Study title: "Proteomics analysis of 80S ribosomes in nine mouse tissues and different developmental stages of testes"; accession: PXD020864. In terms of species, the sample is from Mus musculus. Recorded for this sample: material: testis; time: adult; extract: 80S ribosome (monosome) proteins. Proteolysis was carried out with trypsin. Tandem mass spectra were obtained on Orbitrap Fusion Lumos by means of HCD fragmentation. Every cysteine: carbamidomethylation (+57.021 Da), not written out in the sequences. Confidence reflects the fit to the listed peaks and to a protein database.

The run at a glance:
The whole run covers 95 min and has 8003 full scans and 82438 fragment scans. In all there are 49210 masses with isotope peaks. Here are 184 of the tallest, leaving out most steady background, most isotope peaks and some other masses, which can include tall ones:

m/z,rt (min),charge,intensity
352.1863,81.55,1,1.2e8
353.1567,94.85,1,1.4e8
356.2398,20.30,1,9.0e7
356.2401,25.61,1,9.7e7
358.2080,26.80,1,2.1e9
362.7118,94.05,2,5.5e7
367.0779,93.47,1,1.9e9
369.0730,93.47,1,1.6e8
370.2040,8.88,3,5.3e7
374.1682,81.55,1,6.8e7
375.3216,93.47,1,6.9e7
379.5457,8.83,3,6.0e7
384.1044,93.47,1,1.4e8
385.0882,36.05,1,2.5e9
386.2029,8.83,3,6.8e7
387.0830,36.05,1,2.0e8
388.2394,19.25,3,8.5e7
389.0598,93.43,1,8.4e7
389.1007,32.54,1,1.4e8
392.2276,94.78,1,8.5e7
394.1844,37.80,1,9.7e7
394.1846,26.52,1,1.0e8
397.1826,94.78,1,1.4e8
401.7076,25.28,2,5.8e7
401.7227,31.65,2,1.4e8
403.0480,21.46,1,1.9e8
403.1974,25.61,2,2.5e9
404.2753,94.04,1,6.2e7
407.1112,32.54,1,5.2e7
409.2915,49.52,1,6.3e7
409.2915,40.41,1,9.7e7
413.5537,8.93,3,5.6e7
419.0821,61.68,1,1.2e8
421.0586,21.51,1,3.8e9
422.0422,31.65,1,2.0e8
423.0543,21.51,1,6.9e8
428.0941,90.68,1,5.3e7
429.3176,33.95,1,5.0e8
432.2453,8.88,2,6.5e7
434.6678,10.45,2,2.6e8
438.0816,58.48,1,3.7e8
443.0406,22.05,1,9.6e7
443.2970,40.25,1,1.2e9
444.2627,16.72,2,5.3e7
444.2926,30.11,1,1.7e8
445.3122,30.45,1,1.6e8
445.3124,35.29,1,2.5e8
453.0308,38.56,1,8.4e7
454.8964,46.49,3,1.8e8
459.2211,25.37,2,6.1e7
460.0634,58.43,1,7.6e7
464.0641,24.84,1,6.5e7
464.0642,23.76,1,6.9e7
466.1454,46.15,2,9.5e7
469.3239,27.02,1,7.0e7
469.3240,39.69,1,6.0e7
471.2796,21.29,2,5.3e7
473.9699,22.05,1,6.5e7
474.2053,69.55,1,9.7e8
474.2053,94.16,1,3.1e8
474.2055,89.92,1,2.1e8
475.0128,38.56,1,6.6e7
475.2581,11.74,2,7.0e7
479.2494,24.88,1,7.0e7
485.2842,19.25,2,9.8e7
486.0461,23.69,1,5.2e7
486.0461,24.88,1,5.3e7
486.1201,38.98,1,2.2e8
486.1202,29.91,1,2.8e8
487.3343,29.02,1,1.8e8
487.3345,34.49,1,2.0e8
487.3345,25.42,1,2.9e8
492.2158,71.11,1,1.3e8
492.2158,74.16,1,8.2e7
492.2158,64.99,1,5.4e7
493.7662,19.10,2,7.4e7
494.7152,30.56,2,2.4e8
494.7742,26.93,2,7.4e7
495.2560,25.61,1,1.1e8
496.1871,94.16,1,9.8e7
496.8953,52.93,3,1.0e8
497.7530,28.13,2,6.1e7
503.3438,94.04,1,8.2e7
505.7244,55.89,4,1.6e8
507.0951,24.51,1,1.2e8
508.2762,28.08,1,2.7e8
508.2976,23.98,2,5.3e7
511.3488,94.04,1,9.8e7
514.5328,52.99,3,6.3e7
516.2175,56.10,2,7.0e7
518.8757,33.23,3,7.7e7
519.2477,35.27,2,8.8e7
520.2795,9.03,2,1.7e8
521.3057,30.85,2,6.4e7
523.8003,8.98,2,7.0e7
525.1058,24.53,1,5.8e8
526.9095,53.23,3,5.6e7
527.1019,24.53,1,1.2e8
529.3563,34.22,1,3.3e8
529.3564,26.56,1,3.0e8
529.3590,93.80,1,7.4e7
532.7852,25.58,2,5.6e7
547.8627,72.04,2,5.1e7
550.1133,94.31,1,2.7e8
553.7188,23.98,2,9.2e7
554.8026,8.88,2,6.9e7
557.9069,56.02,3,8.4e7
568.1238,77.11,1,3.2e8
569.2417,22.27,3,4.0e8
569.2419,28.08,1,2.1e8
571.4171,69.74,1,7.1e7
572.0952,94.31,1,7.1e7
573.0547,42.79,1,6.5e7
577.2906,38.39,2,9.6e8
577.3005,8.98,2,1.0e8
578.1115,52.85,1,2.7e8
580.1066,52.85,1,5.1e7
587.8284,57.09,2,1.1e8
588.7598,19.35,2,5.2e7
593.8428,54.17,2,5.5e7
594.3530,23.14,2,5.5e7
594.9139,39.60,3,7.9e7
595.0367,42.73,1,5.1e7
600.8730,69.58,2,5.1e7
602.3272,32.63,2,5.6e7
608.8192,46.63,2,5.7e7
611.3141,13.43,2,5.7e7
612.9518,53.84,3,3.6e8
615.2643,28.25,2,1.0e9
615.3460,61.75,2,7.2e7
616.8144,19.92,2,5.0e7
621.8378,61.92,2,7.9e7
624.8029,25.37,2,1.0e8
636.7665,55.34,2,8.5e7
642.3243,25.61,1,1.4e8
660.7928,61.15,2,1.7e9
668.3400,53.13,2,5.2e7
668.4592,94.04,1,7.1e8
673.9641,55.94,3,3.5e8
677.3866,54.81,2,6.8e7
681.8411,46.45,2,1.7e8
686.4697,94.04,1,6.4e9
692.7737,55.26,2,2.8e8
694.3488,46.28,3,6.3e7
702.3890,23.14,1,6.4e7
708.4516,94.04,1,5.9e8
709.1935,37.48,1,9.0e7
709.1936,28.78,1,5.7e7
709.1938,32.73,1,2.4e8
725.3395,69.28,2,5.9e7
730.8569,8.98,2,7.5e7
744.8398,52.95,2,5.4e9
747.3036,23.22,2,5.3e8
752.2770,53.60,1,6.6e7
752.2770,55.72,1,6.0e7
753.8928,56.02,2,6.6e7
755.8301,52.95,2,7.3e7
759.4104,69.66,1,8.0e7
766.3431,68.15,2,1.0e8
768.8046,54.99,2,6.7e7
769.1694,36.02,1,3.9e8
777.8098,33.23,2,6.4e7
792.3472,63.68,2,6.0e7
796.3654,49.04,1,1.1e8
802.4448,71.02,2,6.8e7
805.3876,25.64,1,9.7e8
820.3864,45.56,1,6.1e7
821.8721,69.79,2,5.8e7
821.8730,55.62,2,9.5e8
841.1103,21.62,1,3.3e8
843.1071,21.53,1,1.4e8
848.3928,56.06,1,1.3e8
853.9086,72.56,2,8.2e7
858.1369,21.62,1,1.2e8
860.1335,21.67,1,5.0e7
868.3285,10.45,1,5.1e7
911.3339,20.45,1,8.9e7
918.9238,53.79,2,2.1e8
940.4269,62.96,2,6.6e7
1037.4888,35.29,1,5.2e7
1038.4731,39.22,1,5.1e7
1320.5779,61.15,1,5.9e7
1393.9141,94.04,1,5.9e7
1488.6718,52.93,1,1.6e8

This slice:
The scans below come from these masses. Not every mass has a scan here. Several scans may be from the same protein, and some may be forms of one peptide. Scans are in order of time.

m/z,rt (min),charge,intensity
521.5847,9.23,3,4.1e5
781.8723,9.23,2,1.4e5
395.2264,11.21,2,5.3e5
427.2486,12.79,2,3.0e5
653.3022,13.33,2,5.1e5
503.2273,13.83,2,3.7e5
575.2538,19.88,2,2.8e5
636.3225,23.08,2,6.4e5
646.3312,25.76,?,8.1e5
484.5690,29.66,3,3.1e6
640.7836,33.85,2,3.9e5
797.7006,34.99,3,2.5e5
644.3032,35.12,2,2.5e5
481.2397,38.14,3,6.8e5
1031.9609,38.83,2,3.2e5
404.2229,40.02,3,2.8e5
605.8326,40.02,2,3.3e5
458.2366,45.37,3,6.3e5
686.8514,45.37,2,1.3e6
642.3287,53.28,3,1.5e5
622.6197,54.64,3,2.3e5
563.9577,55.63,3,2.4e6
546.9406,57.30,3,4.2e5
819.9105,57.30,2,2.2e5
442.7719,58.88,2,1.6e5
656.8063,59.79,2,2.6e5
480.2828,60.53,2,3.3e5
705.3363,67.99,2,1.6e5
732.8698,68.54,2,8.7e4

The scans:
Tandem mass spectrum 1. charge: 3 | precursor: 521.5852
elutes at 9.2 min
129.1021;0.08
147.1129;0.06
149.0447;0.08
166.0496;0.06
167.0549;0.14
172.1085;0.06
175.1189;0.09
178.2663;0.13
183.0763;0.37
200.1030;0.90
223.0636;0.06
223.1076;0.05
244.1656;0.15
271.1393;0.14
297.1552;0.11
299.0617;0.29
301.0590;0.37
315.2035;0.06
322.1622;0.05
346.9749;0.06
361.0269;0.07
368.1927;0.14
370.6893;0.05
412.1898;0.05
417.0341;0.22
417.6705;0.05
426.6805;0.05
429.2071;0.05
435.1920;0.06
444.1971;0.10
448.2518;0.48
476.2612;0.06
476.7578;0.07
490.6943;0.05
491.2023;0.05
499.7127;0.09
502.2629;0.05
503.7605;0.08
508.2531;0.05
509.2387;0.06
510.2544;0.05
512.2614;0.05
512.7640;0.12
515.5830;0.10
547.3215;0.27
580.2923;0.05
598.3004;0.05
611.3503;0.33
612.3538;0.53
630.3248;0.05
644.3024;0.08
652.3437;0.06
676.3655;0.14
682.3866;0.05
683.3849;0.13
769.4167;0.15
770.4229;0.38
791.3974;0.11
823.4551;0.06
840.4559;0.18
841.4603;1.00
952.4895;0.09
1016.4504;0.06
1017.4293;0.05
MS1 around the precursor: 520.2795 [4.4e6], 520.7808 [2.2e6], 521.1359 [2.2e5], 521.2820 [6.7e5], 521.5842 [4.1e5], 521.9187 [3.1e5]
Proposed peptide: EKRDDQDEVSSVR
Confidence: 99%
Protein: La ribonucleoprotein 1B (Larp1b, F6U5V1)
Fragment assignments: 172.11 is y3-H2O++ | 175.12 is y1 | 435.19 is b7-H2O++ | 444.20 is b7++ | 448.25 is y4 | 499.71 is b8-H2O++ | 515.58 is p-H2O+++ | 547.32 is y5 | 644.30 is b5 | 676.37 is y6 | 791.40 is y7
Probably co-isolated: AQASAPAQAPK (2+), giving 147.11 is y1 | 200.10 is b2 | 244.17 is y2 | 271.14 is b3 | 315.20 is y3 | 429.21 is b5 | 611.35 is y6 | 682.39 is y7 | 840.46 is y9

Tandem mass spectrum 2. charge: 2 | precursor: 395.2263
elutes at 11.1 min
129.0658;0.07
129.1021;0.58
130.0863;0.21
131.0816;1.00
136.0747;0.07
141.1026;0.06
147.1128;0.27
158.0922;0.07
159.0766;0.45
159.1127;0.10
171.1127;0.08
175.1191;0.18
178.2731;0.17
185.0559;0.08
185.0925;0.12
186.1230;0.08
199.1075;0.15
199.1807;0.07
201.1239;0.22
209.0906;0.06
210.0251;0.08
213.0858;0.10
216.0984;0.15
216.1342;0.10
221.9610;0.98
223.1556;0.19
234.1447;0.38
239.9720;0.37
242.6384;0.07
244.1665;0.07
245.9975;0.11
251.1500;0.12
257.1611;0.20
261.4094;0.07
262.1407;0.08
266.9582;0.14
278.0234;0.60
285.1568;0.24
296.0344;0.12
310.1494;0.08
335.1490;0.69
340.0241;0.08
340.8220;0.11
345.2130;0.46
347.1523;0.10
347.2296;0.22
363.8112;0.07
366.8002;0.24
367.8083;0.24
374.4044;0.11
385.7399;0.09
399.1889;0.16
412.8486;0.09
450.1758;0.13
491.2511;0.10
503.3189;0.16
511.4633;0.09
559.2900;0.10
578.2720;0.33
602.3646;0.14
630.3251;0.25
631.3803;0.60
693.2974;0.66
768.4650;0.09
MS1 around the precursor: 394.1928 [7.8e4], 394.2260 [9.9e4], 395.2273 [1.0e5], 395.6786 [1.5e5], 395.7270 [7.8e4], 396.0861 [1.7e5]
Proposed peptide: SAGAGVISK
Confidence: 99%
Protein: 60S ribosomal export protein NMD3 (Nmd3, Q99L48)
Fragment assignments: 129.10 is y1-H2O | 130.09 is y1-NH3 | 131.08 is a2 | 147.11 is y1 | 159.08 is b2 | 216.10 is b3 | 216.13 is y2-H2O | 234.14 is y2 | 285.16 is GAGV internal | 347.23 is y3 | 503.32 is y5 | 631.38 is y7

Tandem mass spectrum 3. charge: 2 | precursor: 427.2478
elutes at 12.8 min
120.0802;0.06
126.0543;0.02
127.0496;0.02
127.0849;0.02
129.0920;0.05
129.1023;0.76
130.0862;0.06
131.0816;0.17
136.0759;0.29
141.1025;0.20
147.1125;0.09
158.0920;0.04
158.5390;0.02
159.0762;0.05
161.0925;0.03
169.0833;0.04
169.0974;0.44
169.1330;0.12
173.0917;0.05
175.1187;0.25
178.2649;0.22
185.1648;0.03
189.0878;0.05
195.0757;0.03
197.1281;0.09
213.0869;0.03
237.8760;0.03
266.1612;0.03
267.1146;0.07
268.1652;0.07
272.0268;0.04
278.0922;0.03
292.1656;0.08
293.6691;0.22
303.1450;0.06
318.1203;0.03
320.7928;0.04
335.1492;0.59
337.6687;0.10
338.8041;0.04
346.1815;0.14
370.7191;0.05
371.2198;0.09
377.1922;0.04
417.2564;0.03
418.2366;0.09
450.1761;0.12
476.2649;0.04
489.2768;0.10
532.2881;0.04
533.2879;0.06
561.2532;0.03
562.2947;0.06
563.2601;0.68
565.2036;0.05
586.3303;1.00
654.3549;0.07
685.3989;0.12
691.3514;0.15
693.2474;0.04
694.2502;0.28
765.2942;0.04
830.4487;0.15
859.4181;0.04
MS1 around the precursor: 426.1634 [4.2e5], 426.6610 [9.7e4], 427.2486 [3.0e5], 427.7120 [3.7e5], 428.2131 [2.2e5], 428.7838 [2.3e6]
Proposed peptide: APVPAAATR
Confidence: 98%
Protein: La ribonucleoprotein 1B (Larp1b, F6U5V1)
Fragment assignments: 141.10 is a2 | 158.09 is y1-NH3 | 169.10 is b2 | 175.12 is y1 | 268.17 is b3 | 293.67 is y6++ | 418.24 is y4 | 489.28 is y5 | 586.33 is y6 | 685.40 is y7

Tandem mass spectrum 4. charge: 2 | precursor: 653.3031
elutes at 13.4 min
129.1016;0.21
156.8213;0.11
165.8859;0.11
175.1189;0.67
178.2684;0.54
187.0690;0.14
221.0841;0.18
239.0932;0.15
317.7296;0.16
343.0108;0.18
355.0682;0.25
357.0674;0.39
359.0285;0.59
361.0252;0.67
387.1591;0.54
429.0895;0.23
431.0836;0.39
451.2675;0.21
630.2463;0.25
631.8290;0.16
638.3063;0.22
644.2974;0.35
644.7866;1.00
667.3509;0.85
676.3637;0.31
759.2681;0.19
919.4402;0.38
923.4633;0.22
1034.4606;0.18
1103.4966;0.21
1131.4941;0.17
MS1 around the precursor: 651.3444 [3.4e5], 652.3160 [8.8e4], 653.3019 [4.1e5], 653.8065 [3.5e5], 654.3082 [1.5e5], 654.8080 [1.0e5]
Compared with scan 1, the neutral mass is about 257.14 Da lighter. Recurring here: scan 1's y1 and y6. Moved by the same mass: scan 1's b5 to 387.16 (b3 here).
Proposed peptide: RDDQDEVSSVR
Confidence: 90%
Protein: La ribonucleoprotein 1B (Larp1b, F6U5V1)
Fragment assignments: 175.12 is y1 | 387.16 is b3 | 630.25 is b5 | 644.30 is p-H2O++ | 644.79 is p-NH3++ | 676.36 is y6 | 919.44 is y8 | 1034.46 is y9 | 1103.50 is a10 | 1131.49 is b10

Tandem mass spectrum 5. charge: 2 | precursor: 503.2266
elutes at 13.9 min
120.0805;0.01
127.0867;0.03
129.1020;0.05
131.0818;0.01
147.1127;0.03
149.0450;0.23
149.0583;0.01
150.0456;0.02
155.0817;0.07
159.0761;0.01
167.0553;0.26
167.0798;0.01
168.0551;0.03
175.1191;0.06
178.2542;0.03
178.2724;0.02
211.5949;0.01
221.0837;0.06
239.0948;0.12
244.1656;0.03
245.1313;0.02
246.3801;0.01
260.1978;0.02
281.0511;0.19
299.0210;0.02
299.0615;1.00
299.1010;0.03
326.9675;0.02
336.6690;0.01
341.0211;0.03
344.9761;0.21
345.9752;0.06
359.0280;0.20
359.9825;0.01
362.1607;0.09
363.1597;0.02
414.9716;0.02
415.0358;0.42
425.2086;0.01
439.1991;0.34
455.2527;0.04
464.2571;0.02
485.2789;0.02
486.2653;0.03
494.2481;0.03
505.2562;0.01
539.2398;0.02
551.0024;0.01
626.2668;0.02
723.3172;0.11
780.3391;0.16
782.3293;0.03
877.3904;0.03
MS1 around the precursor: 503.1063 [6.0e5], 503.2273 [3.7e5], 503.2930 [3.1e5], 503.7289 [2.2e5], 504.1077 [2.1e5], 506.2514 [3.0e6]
Proposed peptide: GAPGPSTCMK
Confidence: 99%
Protein: A-kinase anchor protein 4 (Akap4, Q60662)
Fragment assignments: 129.10 is y1-H2O | 147.11 is y1 | 362.16 is y6++ | 439.20 is y8++ | 626.27 is y5 | 723.32 is y6 | 780.34 is y7 | 877.39 is y8

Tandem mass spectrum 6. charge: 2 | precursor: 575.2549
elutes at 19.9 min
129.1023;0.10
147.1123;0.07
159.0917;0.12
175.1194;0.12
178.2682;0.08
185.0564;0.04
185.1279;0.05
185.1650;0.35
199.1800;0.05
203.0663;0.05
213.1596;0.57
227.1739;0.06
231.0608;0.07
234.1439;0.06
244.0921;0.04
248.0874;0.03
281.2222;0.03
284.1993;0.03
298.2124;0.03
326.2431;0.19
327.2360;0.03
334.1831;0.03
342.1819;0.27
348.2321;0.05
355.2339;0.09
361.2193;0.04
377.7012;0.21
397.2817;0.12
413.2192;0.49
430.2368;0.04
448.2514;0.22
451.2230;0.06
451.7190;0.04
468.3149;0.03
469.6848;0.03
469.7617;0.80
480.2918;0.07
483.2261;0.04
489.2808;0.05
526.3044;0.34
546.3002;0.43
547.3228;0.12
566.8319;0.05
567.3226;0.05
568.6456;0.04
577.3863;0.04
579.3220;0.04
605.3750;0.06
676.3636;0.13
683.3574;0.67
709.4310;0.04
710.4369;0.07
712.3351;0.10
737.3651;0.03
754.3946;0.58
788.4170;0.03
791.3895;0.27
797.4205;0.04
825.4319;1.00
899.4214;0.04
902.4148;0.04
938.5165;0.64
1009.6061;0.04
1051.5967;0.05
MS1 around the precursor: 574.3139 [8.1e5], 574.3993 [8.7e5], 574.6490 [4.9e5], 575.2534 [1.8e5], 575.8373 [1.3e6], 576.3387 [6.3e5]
Compared with scan 4, the neutral mass is about 156.10 Da lighter. Recurring here: scan 4's y1 and y6. Moved by the same mass: scan 4's b3 to 231.06 (b2 here).
Proposed peptide: DDQDEVSSVR
Confidence: 90%
Protein: La ribonucleoprotein 1B (Larp1b, F6U5V1)
Fragment assignments: 175.12 is y1 | 203.07 is a2 | 231.06 is b2 | 361.22 is y3 | 430.24 is y4-H2O | 448.25 is y4 | 451.22 is y8-H2O++ | 451.72 is y8-NH3++ | 547.32 is y5 | 676.36 is y6 | 791.39 is y7 | 902.41 is y8-NH3
Probably co-isolated: VLIAAHGNSLR (2+), giving 213.16 is b2 | 326.24 is b3 | 397.28 is b4 | 468.31 is b5 | 489.28 is y4 | 546.30 is y5 | 605.38 is b6 | 683.36 is y6 | 754.39 is y7 | 825.43 is y8 | 938.52 is y9 | 1051.60 is y10

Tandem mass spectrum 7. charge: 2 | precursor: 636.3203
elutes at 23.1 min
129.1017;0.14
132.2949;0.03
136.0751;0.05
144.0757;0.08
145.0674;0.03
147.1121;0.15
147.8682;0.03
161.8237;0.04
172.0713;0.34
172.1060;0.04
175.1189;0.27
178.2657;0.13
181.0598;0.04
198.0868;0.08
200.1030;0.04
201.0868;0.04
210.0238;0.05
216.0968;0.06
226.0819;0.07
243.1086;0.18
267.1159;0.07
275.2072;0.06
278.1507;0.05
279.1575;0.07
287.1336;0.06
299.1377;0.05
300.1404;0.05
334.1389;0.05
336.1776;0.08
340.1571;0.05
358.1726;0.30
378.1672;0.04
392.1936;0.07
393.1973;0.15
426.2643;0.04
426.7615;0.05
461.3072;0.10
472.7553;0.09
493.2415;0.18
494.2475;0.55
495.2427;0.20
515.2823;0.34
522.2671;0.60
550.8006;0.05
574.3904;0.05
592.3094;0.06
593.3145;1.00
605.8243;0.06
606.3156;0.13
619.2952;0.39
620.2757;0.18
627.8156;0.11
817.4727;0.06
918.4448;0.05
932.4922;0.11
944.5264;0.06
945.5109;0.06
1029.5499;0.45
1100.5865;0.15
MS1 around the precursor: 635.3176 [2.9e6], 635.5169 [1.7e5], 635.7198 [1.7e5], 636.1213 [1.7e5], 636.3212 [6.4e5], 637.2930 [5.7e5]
Proposed peptide: GNAPNERKEEK
Confidence: 90%
Protein: snRNA-activating protein complex subunit 1 (Snapc1, Q8K0S9)
Fragment assignments: 129.10 is y1-H2O | 144.08 is a2 | 147.11 is y1 | 172.07 is b2 | 226.08 is b3-NH3 | 243.11 is b3 | 340.16 is b4 | 515.28 is y4-H2O | 627.82 is p-NH3++ | 932.49 is y7 | 1029.55 is y8 | 1100.59 is y9

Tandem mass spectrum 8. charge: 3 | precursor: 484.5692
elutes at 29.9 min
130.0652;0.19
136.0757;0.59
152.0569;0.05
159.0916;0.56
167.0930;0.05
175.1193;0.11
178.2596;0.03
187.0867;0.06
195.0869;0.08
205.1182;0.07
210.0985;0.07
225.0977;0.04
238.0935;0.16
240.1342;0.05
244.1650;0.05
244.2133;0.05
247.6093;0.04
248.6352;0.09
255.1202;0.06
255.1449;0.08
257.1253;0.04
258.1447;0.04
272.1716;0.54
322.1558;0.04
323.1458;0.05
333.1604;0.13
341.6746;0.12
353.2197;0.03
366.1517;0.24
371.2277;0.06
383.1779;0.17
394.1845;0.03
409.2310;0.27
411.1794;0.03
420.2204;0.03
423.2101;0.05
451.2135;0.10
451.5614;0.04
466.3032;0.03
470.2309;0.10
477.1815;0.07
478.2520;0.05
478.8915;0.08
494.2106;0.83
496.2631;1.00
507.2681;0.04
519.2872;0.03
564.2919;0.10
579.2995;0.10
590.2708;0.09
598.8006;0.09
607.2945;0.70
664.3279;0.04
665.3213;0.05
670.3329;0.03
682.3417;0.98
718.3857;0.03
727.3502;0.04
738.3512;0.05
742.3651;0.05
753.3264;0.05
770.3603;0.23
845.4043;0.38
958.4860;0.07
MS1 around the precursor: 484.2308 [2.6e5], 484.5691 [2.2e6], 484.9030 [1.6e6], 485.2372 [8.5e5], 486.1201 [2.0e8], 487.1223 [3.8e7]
Proposed peptide: TQSSDVRALETSSA
Confidence: 60%
Protein: Plasma kallikrein (Klkb1, P26262), if the peptide is right
Fragment assignments: 423.21 is b8++ | 478.89 is p-NH3+++ | 494.21 is y5 | 607.29 is y6

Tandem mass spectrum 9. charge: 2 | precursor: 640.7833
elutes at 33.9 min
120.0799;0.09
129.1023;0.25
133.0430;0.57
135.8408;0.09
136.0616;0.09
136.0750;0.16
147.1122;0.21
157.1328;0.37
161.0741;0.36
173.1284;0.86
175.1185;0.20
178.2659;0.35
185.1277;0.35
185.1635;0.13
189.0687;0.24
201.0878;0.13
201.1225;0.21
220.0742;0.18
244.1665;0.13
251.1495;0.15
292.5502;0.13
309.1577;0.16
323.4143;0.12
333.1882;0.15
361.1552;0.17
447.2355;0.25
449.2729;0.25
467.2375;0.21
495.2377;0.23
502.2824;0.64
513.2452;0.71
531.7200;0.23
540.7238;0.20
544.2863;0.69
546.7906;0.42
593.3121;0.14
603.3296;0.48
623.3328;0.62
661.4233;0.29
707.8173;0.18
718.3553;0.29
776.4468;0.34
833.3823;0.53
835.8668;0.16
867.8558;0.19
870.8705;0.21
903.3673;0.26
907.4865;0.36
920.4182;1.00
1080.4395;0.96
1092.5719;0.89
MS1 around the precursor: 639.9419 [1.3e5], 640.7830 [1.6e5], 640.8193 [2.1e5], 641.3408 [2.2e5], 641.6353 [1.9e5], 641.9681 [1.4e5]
Proposed peptide: SLCSDDTPMVR
Confidence: 99%
Protein: Serine/threonine-protein phosphatase 2A 65 kDa regulatory subunit A beta isoform (Ppp2r1b, Q7TNP2)
Fragment assignments: 133.04 is immonium C(cam) | 173.13 is a2 | 175.12 is y1 | 201.12 is b2 | 361.16 is b3 | 502.28 is y4 | 531.72 is y9-H2O++ | 540.72 is y9++ | 603.33 is y5 | 718.36 is y6 | 833.38 is y7 | 920.42 is y8 | 1080.44 is y9

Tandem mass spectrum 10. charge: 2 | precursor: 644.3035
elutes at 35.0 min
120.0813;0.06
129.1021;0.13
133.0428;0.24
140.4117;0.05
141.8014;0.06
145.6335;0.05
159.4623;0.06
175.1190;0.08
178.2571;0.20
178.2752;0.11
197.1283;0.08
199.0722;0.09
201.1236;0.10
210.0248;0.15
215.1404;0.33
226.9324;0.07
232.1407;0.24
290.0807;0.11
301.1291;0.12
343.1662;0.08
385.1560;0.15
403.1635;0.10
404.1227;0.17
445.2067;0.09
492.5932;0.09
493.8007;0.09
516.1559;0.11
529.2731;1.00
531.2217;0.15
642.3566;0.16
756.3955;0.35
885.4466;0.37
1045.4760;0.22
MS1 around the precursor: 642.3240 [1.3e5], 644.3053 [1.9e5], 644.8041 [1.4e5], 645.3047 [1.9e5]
Proposed peptide: ELCENLPAEGR
Confidence: 99%
Protein: Serine/threonine-protein phosphatase 2A 65 kDa regulatory subunit A beta isoform (Ppp2r1b, Q7TNP2)
Fragment assignments: 133.04 is immonium C(cam) | 175.12 is y1 | 215.14 is a2 | 232.14 is y2 | 290.08 is CE internal | 385.16 is b3-H2O | 403.16 is b3 | 404.12 is CEN internal | 529.27 is y5 | 642.36 is y6 | 756.40 is y7 | 885.45 is y8 | 1045.48 is y9

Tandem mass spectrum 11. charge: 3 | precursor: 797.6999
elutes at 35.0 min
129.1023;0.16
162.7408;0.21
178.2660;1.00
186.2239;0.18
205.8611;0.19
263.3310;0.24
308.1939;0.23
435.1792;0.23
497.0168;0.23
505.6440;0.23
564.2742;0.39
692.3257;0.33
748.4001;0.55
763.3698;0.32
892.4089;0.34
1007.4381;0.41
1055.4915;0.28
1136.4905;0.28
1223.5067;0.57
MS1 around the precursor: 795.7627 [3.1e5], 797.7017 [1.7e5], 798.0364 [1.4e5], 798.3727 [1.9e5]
Proposed peptide: EAKLDGPTENISEDEAQSSSQR
Confidence: 90%
Protein: La ribonucleoprotein 1B (Larp1b, F6U5V1)
Fragment assignments: 564.27 is y5 | 692.33 is y6 | 763.37 is y7 | 892.41 is y8 | 1007.44 is y9 | 1055.49 is b10 | 1136.49 is y10 | 1223.51 is y11

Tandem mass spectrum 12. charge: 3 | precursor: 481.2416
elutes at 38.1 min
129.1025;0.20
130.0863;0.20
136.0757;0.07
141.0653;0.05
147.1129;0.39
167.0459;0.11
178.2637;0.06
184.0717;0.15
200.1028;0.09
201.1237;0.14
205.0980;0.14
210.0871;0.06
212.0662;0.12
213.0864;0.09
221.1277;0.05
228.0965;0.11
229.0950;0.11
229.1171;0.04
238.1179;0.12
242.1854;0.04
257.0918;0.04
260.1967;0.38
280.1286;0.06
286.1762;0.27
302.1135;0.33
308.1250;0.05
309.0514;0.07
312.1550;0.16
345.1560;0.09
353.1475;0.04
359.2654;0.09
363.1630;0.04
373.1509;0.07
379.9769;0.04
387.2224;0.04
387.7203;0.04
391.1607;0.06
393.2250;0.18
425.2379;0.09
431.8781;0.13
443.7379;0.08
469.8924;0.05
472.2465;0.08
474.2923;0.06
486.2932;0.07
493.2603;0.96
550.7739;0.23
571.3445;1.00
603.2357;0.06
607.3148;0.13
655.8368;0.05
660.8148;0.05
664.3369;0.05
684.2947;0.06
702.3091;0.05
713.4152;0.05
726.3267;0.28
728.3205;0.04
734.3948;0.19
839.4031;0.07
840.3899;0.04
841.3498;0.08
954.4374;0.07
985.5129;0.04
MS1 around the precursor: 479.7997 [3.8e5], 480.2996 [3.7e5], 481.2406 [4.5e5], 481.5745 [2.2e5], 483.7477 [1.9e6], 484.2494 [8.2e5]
Proposed peptide: NNLDPDRMPEIK
Confidence: 99%
Protein: Ecto-ADP-ribosyltransferase 3 (Art3, Q8R2G4)
Fragment assignments: 129.10 is y1-H2O | 130.09 is y1-NH3 | 147.11 is y1 | 212.07 is b2-NH3 | 229.10 is b2 | 242.19 is y2-H2O | 260.20 is y2 | 387.22 is y6++ | 486.29 is y4 | 493.26 is y8++ | 550.77 is y9++ | 607.31 is y10++ | 664.34 is y11++ | 726.33 is PDRMPE internal | 985.51 is y8

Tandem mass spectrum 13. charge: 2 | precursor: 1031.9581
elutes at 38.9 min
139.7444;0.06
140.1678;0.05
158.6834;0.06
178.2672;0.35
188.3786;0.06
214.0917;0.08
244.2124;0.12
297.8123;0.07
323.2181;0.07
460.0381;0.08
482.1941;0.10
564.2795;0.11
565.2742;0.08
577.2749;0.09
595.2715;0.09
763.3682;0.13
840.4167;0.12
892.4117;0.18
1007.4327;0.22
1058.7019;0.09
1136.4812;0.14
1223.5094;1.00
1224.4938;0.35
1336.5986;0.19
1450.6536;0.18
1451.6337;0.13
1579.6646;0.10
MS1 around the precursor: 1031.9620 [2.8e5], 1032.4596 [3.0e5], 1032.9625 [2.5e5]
Relative to scan 11, this peptide measures about 328.18 Da lighter. The peaks in common include scan 11's y5, y7, y8, y9, y10 and y11.
Proposed peptide: LDGPTENISEDEAQSSSQR
Confidence: 99%
Protein: La ribonucleoprotein 1B (Larp1b, F6U5V1)
Fragment assignments: 564.28 is y5 | 595.27 is b6-H2O | 763.37 is y7 | 840.42 is b8 | 892.41 is y8 | 1007.43 is y9 | 1136.48 is y10 | 1223.51 is y11 | 1336.60 is y12 | 1450.65 is y13 | 1579.66 is y14

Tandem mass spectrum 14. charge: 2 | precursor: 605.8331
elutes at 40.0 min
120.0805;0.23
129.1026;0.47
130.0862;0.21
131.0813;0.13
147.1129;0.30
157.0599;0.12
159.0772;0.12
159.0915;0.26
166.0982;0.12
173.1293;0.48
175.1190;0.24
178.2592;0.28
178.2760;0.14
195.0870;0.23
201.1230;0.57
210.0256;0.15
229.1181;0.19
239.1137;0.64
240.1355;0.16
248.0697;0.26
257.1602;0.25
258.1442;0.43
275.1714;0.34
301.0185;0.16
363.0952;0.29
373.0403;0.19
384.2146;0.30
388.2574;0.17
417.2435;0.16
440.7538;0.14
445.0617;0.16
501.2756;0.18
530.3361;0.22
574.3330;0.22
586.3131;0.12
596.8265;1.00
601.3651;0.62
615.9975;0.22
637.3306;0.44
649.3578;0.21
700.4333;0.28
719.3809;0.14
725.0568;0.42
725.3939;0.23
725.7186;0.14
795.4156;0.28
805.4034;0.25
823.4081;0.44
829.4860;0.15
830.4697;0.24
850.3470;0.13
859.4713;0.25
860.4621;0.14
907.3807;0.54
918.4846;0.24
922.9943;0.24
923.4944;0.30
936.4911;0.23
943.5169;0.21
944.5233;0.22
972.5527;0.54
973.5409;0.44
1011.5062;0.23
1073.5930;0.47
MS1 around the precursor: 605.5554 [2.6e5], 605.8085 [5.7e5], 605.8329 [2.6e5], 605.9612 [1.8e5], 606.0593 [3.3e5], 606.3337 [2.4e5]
Proposed peptide: HTLGEVWIQK
Confidence: 99%
Protein: 60S ribosomal export protein NMD3 (Nmd3, Q99L48)
Fragment assignments: 129.10 is y1-H2O | 130.09 is y1-NH3 | 147.11 is y1 | 159.09 is immonium W | 239.11 is b2 | 257.16 is y2-H2O | 258.14 is y2-NH3 | 275.17 is y2 | 388.26 is y3 | 574.33 is y4 | 596.83 is p-H2O++ | 637.33 is b6 | 795.42 is a7 | 805.40 is b7-H2O | 823.41 is b7 | 859.47 is y7 | 918.48 is b8-H2O | 936.49 is b8 | 972.55 is y8 | 1073.59 is y9

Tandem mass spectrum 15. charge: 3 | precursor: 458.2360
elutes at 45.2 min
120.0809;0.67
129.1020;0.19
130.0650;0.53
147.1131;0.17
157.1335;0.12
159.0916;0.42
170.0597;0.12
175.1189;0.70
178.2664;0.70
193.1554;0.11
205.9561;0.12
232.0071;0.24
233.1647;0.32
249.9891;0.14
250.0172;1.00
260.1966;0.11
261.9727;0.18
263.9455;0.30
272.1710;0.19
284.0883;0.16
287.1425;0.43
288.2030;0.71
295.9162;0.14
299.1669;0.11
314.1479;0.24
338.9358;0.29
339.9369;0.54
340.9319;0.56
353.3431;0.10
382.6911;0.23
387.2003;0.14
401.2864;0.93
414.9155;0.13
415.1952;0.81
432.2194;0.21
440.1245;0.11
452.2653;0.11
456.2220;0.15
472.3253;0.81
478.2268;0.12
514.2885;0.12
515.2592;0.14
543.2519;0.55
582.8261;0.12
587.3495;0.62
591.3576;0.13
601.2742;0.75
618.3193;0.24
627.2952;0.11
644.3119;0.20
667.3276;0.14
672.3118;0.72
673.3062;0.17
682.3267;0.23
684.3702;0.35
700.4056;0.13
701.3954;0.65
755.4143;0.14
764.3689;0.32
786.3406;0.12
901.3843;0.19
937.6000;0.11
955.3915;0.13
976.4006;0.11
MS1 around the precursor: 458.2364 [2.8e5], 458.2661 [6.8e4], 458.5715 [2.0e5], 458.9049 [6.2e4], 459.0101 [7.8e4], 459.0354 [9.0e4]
Proposed peptide: REEWANDALLR
Confidence: 99%
Protein: Ecto-ADP-ribosyltransferase 3 (Art3, Q8R2G4)
Fragment assignments: 159.09 is immonium W | 175.12 is y1 | 288.20 is y2 | 387.20 is a3 | 401.29 is y3 | 415.20 is b3 | 472.33 is y4 | 543.25 is b9++ | 587.35 is y5 | 601.27 is b4 | 644.31 is a5 | 672.31 is b5 | 684.37 is y6-NH3 | 701.40 is y6 | 755.41 is y7-NH3 | 901.38 is b7 | 955.39 is b8-NH3

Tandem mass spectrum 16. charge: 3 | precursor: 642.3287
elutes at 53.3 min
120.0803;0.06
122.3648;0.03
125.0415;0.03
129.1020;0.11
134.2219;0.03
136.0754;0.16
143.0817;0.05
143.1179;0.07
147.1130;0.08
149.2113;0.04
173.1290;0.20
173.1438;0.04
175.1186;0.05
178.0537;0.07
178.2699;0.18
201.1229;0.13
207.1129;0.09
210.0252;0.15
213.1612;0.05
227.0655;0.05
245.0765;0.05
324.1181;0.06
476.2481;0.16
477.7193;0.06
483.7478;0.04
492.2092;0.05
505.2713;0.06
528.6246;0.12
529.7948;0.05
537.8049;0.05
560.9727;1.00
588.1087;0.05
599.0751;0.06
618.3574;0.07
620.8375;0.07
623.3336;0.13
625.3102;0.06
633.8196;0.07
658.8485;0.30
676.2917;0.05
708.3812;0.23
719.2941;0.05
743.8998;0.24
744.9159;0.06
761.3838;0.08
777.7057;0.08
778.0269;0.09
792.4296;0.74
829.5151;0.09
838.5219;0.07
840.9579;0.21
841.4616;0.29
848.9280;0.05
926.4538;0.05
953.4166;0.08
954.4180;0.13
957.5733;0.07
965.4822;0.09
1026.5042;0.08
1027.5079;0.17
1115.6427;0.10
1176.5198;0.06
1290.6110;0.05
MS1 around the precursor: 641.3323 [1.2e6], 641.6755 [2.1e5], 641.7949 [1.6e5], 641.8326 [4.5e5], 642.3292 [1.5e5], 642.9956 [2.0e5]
Proposed peptide: EDPPAVAGDRDALLAATSR
Confidence: 99%
Protein: La ribonucleoprotein 1B (Larp1b, F6U5V1)
Fragment assignments: 175.12 is y1 | 227.07 is b2-H2O | 245.08 is b2 | 324.12 is b3-H2O | 492.21 is b5-H2O | 505.27 is y5 | 528.62 is y16+++ | 560.97 is y17+++ | 618.36 is y6 | 623.33 is y12++ | 658.85 is y13++ | 708.38 is y14++ | 743.90 is y15++ | 792.43 is y16++ | 840.96 is y17++ | 841.46 is y17++ isotope | 1176.52 is b12-H2O | 1290.61 is b13-NH3

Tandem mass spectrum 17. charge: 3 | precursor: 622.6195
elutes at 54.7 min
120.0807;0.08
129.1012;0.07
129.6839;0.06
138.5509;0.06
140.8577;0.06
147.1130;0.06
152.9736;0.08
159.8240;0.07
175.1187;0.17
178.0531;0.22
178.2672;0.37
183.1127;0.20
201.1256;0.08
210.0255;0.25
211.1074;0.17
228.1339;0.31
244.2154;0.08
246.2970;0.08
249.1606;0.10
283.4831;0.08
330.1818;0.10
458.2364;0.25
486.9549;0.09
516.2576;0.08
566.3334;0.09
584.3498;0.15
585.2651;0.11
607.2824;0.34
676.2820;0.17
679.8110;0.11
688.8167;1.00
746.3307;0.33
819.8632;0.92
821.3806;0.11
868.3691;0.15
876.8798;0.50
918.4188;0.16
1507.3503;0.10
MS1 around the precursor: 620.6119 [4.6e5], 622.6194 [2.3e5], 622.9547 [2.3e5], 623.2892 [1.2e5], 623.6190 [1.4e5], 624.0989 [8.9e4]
Proposed peptide: LNFDYSYGYREPGER
Confidence: 99%
Protein: La ribonucleoprotein 1B (Larp1b, F6U5V1)
Fragment assignments: 120.08 is immonium F | 175.12 is y1 | 211.11 is b2-NH3 | 228.13 is b2 | 458.24 is y4 | 607.28 is y10++ | 679.81 is y11-H2O++ | 688.82 is y11++ | 746.33 is y12++ | 819.86 is y13++ | 868.37 is y14-NH3++ | 876.88 is y14++

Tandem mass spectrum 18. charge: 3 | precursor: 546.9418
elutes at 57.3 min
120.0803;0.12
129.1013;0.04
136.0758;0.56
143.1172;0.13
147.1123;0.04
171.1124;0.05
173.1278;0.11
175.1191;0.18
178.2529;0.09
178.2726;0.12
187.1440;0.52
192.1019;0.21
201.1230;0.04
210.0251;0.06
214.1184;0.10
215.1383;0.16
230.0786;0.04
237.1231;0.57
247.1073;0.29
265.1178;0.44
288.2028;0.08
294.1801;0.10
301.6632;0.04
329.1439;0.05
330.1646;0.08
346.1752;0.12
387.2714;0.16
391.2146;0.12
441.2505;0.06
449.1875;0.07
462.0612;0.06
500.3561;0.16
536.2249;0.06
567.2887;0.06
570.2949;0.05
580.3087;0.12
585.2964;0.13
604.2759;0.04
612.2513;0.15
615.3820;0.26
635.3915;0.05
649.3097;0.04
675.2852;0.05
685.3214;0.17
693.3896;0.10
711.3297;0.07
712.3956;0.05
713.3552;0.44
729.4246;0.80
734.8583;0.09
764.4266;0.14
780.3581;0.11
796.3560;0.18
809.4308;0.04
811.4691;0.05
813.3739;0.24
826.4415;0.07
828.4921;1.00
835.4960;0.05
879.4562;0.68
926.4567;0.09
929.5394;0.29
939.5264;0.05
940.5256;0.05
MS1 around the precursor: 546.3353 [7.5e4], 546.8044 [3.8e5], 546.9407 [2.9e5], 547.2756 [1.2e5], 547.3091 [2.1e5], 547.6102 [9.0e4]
Proposed peptide: GLREEQIQDEFFK
Confidence: 99%
Protein: Damage-control phosphatase ARMT1 (Armt1, A6H630)
Fragment assignments: 120.08 is immonium F | 129.10 is y1-H2O | 143.12 is a2 | 147.11 is y1 | 171.11 is b2 | 294.18 is y2 | 441.25 is y3 | 567.29 is b5-H2O | 570.29 is y4 | 585.30 is b5 | 685.32 is y5 | 713.36 is b6 | 734.86 is y11++ | 796.36 is y6-NH3 | 813.37 is y6 | 826.44 is b7 | 926.46 is y7
Probably co-isolated: YTVNDLVLR (2+), giving 175.12 is y1 | 265.12 is b2 | 288.20 is y2 | 387.27 is y3 | 500.36 is y4 | 615.38 is y5 | 729.42 is y6 | 828.49 is y7 | 929.54 is y8

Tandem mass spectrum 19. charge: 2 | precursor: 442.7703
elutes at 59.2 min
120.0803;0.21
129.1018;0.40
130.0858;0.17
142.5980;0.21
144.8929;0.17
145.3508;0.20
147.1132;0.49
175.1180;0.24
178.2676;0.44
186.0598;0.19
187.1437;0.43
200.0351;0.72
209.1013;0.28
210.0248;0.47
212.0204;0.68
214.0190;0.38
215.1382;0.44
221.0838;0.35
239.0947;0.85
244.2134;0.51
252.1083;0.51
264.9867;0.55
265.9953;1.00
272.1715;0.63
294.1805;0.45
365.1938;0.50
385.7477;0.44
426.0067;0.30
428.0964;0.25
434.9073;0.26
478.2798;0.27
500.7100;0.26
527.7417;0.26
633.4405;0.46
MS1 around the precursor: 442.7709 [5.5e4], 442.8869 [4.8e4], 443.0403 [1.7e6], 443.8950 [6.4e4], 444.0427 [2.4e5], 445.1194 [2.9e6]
Proposed peptide: (+43.01)-AHLILFK
Confidence: 80%
Protein: Damage-control phosphatase ARMT1 (Armt1, A6H630) (or a close relative), if the peptide is right
Fragment assignments: 120.08 is immonium F | 129.10 is y1-H2O | 130.09 is y1-NH3 | 147.11 is y1 | 252.11 is b2 | 294.18 is y2 | 365.19 is b3 | 385.75 is y6++ | 478.28 is b4 | 633.44 is y5

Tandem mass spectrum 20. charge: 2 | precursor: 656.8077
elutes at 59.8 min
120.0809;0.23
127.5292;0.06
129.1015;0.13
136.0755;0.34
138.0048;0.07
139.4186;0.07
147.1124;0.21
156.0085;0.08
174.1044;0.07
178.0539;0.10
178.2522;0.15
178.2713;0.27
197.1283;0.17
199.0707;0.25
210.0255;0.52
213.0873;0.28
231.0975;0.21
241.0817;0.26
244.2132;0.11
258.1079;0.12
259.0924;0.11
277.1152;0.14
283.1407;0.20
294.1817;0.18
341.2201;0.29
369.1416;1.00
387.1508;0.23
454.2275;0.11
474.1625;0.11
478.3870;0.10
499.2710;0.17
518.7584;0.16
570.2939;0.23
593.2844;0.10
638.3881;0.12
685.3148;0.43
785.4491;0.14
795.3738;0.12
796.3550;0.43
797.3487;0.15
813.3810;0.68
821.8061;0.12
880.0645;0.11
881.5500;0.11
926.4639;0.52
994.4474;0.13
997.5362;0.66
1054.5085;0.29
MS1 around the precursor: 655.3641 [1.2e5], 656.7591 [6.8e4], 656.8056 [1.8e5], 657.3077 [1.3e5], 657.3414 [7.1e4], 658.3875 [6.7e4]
Relative to scan 18, the neutral mass is about 326.20 Da lighter. Recurring here: that scan's y1, y2, y4, y5, y6 and y7. Shifted by that mass: that scan's b5 to 259.09 (b2 here), b6 to 387.15 (b3 here).
Proposed peptide: EEQIQDEFFK
Confidence: 99%
Protein: Damage-control phosphatase ARMT1 (Armt1, A6H630)
Fragment assignments: 120.08 is immonium F | 129.10 is y1-H2O | 147.11 is y1 | 231.10 is a2 | 241.08 is b2-H2O | 258.11 is EQ internal | 259.09 is b2 | 294.18 is y2 | 369.14 is b3-H2O | 387.15 is b3 | 518.76 is y8-H2O++ | 570.29 is y4 | 685.31 is y5 | 795.37 is y6-H2O | 796.36 is y6-NH3 | 813.38 is y6 | 926.46 is y7 | 1054.51 is y8

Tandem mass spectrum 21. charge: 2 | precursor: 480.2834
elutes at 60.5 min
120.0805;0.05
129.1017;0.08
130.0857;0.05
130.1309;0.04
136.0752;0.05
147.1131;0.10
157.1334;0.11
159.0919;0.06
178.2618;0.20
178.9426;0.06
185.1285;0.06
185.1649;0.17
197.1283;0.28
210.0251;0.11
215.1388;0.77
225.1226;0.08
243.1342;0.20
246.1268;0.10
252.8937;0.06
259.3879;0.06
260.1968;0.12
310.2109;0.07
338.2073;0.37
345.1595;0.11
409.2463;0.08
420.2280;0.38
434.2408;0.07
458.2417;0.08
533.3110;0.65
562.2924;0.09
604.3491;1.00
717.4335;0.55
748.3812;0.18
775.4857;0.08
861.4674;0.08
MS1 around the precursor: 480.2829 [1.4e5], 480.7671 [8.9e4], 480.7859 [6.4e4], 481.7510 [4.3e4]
Proposed peptide: ELLALCLK
Confidence: 99%
Protein: 60S ribosomal export protein NMD3 (Nmd3, Q99L48)
Fragment assignments: 129.10 is y1-H2O | 130.09 is y1-NH3 | 147.11 is y1 | 157.13 is LA-CO internal | 185.13 is LA internal | 215.14 is a2 | 225.12 is b2-H2O | 243.13 is b2 | 260.20 is y2 | 338.21 is b3-H2O | 345.16 is ALC internal | 409.25 is b4-H2O | 420.23 is y3 | 458.24 is LALC internal | 533.31 is y4 | 604.35 is y5 | 717.43 is y6

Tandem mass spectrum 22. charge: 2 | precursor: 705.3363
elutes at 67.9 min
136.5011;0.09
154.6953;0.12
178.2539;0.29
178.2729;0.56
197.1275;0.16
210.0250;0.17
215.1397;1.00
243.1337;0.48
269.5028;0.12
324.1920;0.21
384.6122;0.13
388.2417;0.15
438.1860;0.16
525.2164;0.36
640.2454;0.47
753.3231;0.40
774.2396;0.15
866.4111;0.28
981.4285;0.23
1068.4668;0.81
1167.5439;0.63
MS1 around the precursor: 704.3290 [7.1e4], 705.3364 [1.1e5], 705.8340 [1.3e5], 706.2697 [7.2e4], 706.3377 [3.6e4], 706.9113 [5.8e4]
Proposed peptide: EIVSDLIDSCMK
Confidence: 99%
Protein: A-kinase anchor protein 4 (Akap4, Q60662)
Fragment assignments: 215.14 is a2 | 243.13 is b2 | 324.19 is b3-H2O | 438.19 is y3 | 525.22 is y4 | 640.25 is y5 | 753.32 is y6 | 866.41 is y7 | 981.43 is y8 | 1068.47 is y9 | 1167.54 is y10

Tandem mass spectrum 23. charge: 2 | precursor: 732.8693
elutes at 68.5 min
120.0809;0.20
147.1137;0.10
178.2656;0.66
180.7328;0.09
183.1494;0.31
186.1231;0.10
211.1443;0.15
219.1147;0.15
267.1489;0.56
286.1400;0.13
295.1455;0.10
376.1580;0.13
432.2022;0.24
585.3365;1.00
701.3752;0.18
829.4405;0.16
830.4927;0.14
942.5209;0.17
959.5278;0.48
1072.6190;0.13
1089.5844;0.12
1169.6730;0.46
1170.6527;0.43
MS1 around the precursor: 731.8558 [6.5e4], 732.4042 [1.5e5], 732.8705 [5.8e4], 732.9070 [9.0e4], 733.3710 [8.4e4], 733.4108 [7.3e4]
Proposed peptide: M(+15.99)VEFLQGIVPCR
Confidence: 90%
Protein: 60S ribosomal export protein NMD3 (Nmd3, Q99L48)
Fragment assignments: 120.08 is immonium F | 219.11 is a2 | 376.16 is b3 | 432.20 is y3 | 701.38 is y6 | 829.44 is y7 | 942.52 is y8 | 1089.58 is y9

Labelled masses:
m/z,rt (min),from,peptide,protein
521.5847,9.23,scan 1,EKRDDQDEVSSVR,Larp1b
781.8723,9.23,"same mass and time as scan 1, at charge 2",EKRDDQDEVSSVR,Larp1b
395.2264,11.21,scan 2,SAGAGVISK,Nmd3
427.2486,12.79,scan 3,APVPAAATR,Larp1b
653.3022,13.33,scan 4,RDDQDEVSSVR,Larp1b
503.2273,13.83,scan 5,GAPGPSTCMK,Akap4
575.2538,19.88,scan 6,DDQDEVSSVR,Larp1b
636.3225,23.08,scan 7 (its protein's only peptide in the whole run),GNAPNERKEEK,Snapc1 (rests on one peptide)
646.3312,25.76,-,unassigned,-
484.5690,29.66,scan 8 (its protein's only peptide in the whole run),TQSSDVRALETSSA (uncertain),"Klkb1, if the peptide is right (rests on one peptide)"
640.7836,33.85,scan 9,SLCSDDTPMVR,Ppp2r1b
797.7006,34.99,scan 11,EAKLDGPTENISEDEAQSSSQR,Larp1b
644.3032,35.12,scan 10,ELCENLPAEGR,Ppp2r1b
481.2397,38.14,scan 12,NNLDPDRMPEIK,Art3
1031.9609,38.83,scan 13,LDGPTENISEDEAQSSSQR,Larp1b
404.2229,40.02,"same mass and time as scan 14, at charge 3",HTLGEVWIQK,Nmd3
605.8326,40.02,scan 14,HTLGEVWIQK,Nmd3
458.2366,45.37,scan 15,REEWANDALLR,Art3
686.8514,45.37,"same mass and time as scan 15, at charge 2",REEWANDALLR,Art3
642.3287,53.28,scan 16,EDPPAVAGDRDALLAATSR,Larp1b
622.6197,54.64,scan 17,LNFDYSYGYREPGER,Larp1b
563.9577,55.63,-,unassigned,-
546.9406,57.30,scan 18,GLREEQIQDEFFK,Armt1
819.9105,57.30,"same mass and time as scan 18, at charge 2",GLREEQIQDEFFK,Armt1
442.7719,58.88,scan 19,(+43.01)-AHLILFK (uncertain),"Armt1 (or a close relative), if the peptide is right"
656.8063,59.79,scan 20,EEQIQDEFFK,Armt1
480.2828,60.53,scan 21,ELLALCLK,Nmd3
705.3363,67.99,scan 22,EIVSDLIDSCMK,Akap4
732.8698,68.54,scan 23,M(+15.99)VEFLQGIVPCR,Nmd3

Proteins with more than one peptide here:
- Scans 1, 3, 4, 6, 11, 13, 16 and 17: 8 peptides of La ribonucleoprotein 1B (Larp1b, F6U5V1). These scans cover residues 5-32, 255-276, 332-344 and 374-388 of its 541 residues.
- Scans 2, 14, 21 and 23: 4 peptides of 60S ribosomal export protein NMD3 (Nmd3, Q99L48). These scans cover residues 77-84, 208-219, 330-338 and 340-349 of its 503 residues.
- Scans 5 and 22: 2 peptides of A-kinase anchor protein 4 (Akap4, Q60662). These scans cover residues 376-387 and 607-616 of its 849 residues.
- Scans 9 and 10: 2 peptides of Serine/threonine-protein phosphatase 2A 65 kDa regulatory subunit A beta isoform (Ppp2r1b, Q7TNP2). These scans cover residues 184-194 and 320-330 of its 601 residues.
- Scans 12 and 15: 2 peptides of Ecto-ADP-ribosyltransferase 3 (Art3, Q8R2G4). These scans cover residues 57-67 and 294-305 of its 371 residues.
- Scans 18 and 20: 2 peptides of Damage-control phosphatase ARMT1 (Armt1, A6H630). These scans cover residues 170-182 of its 439 residues. Scan 19 may belong here too.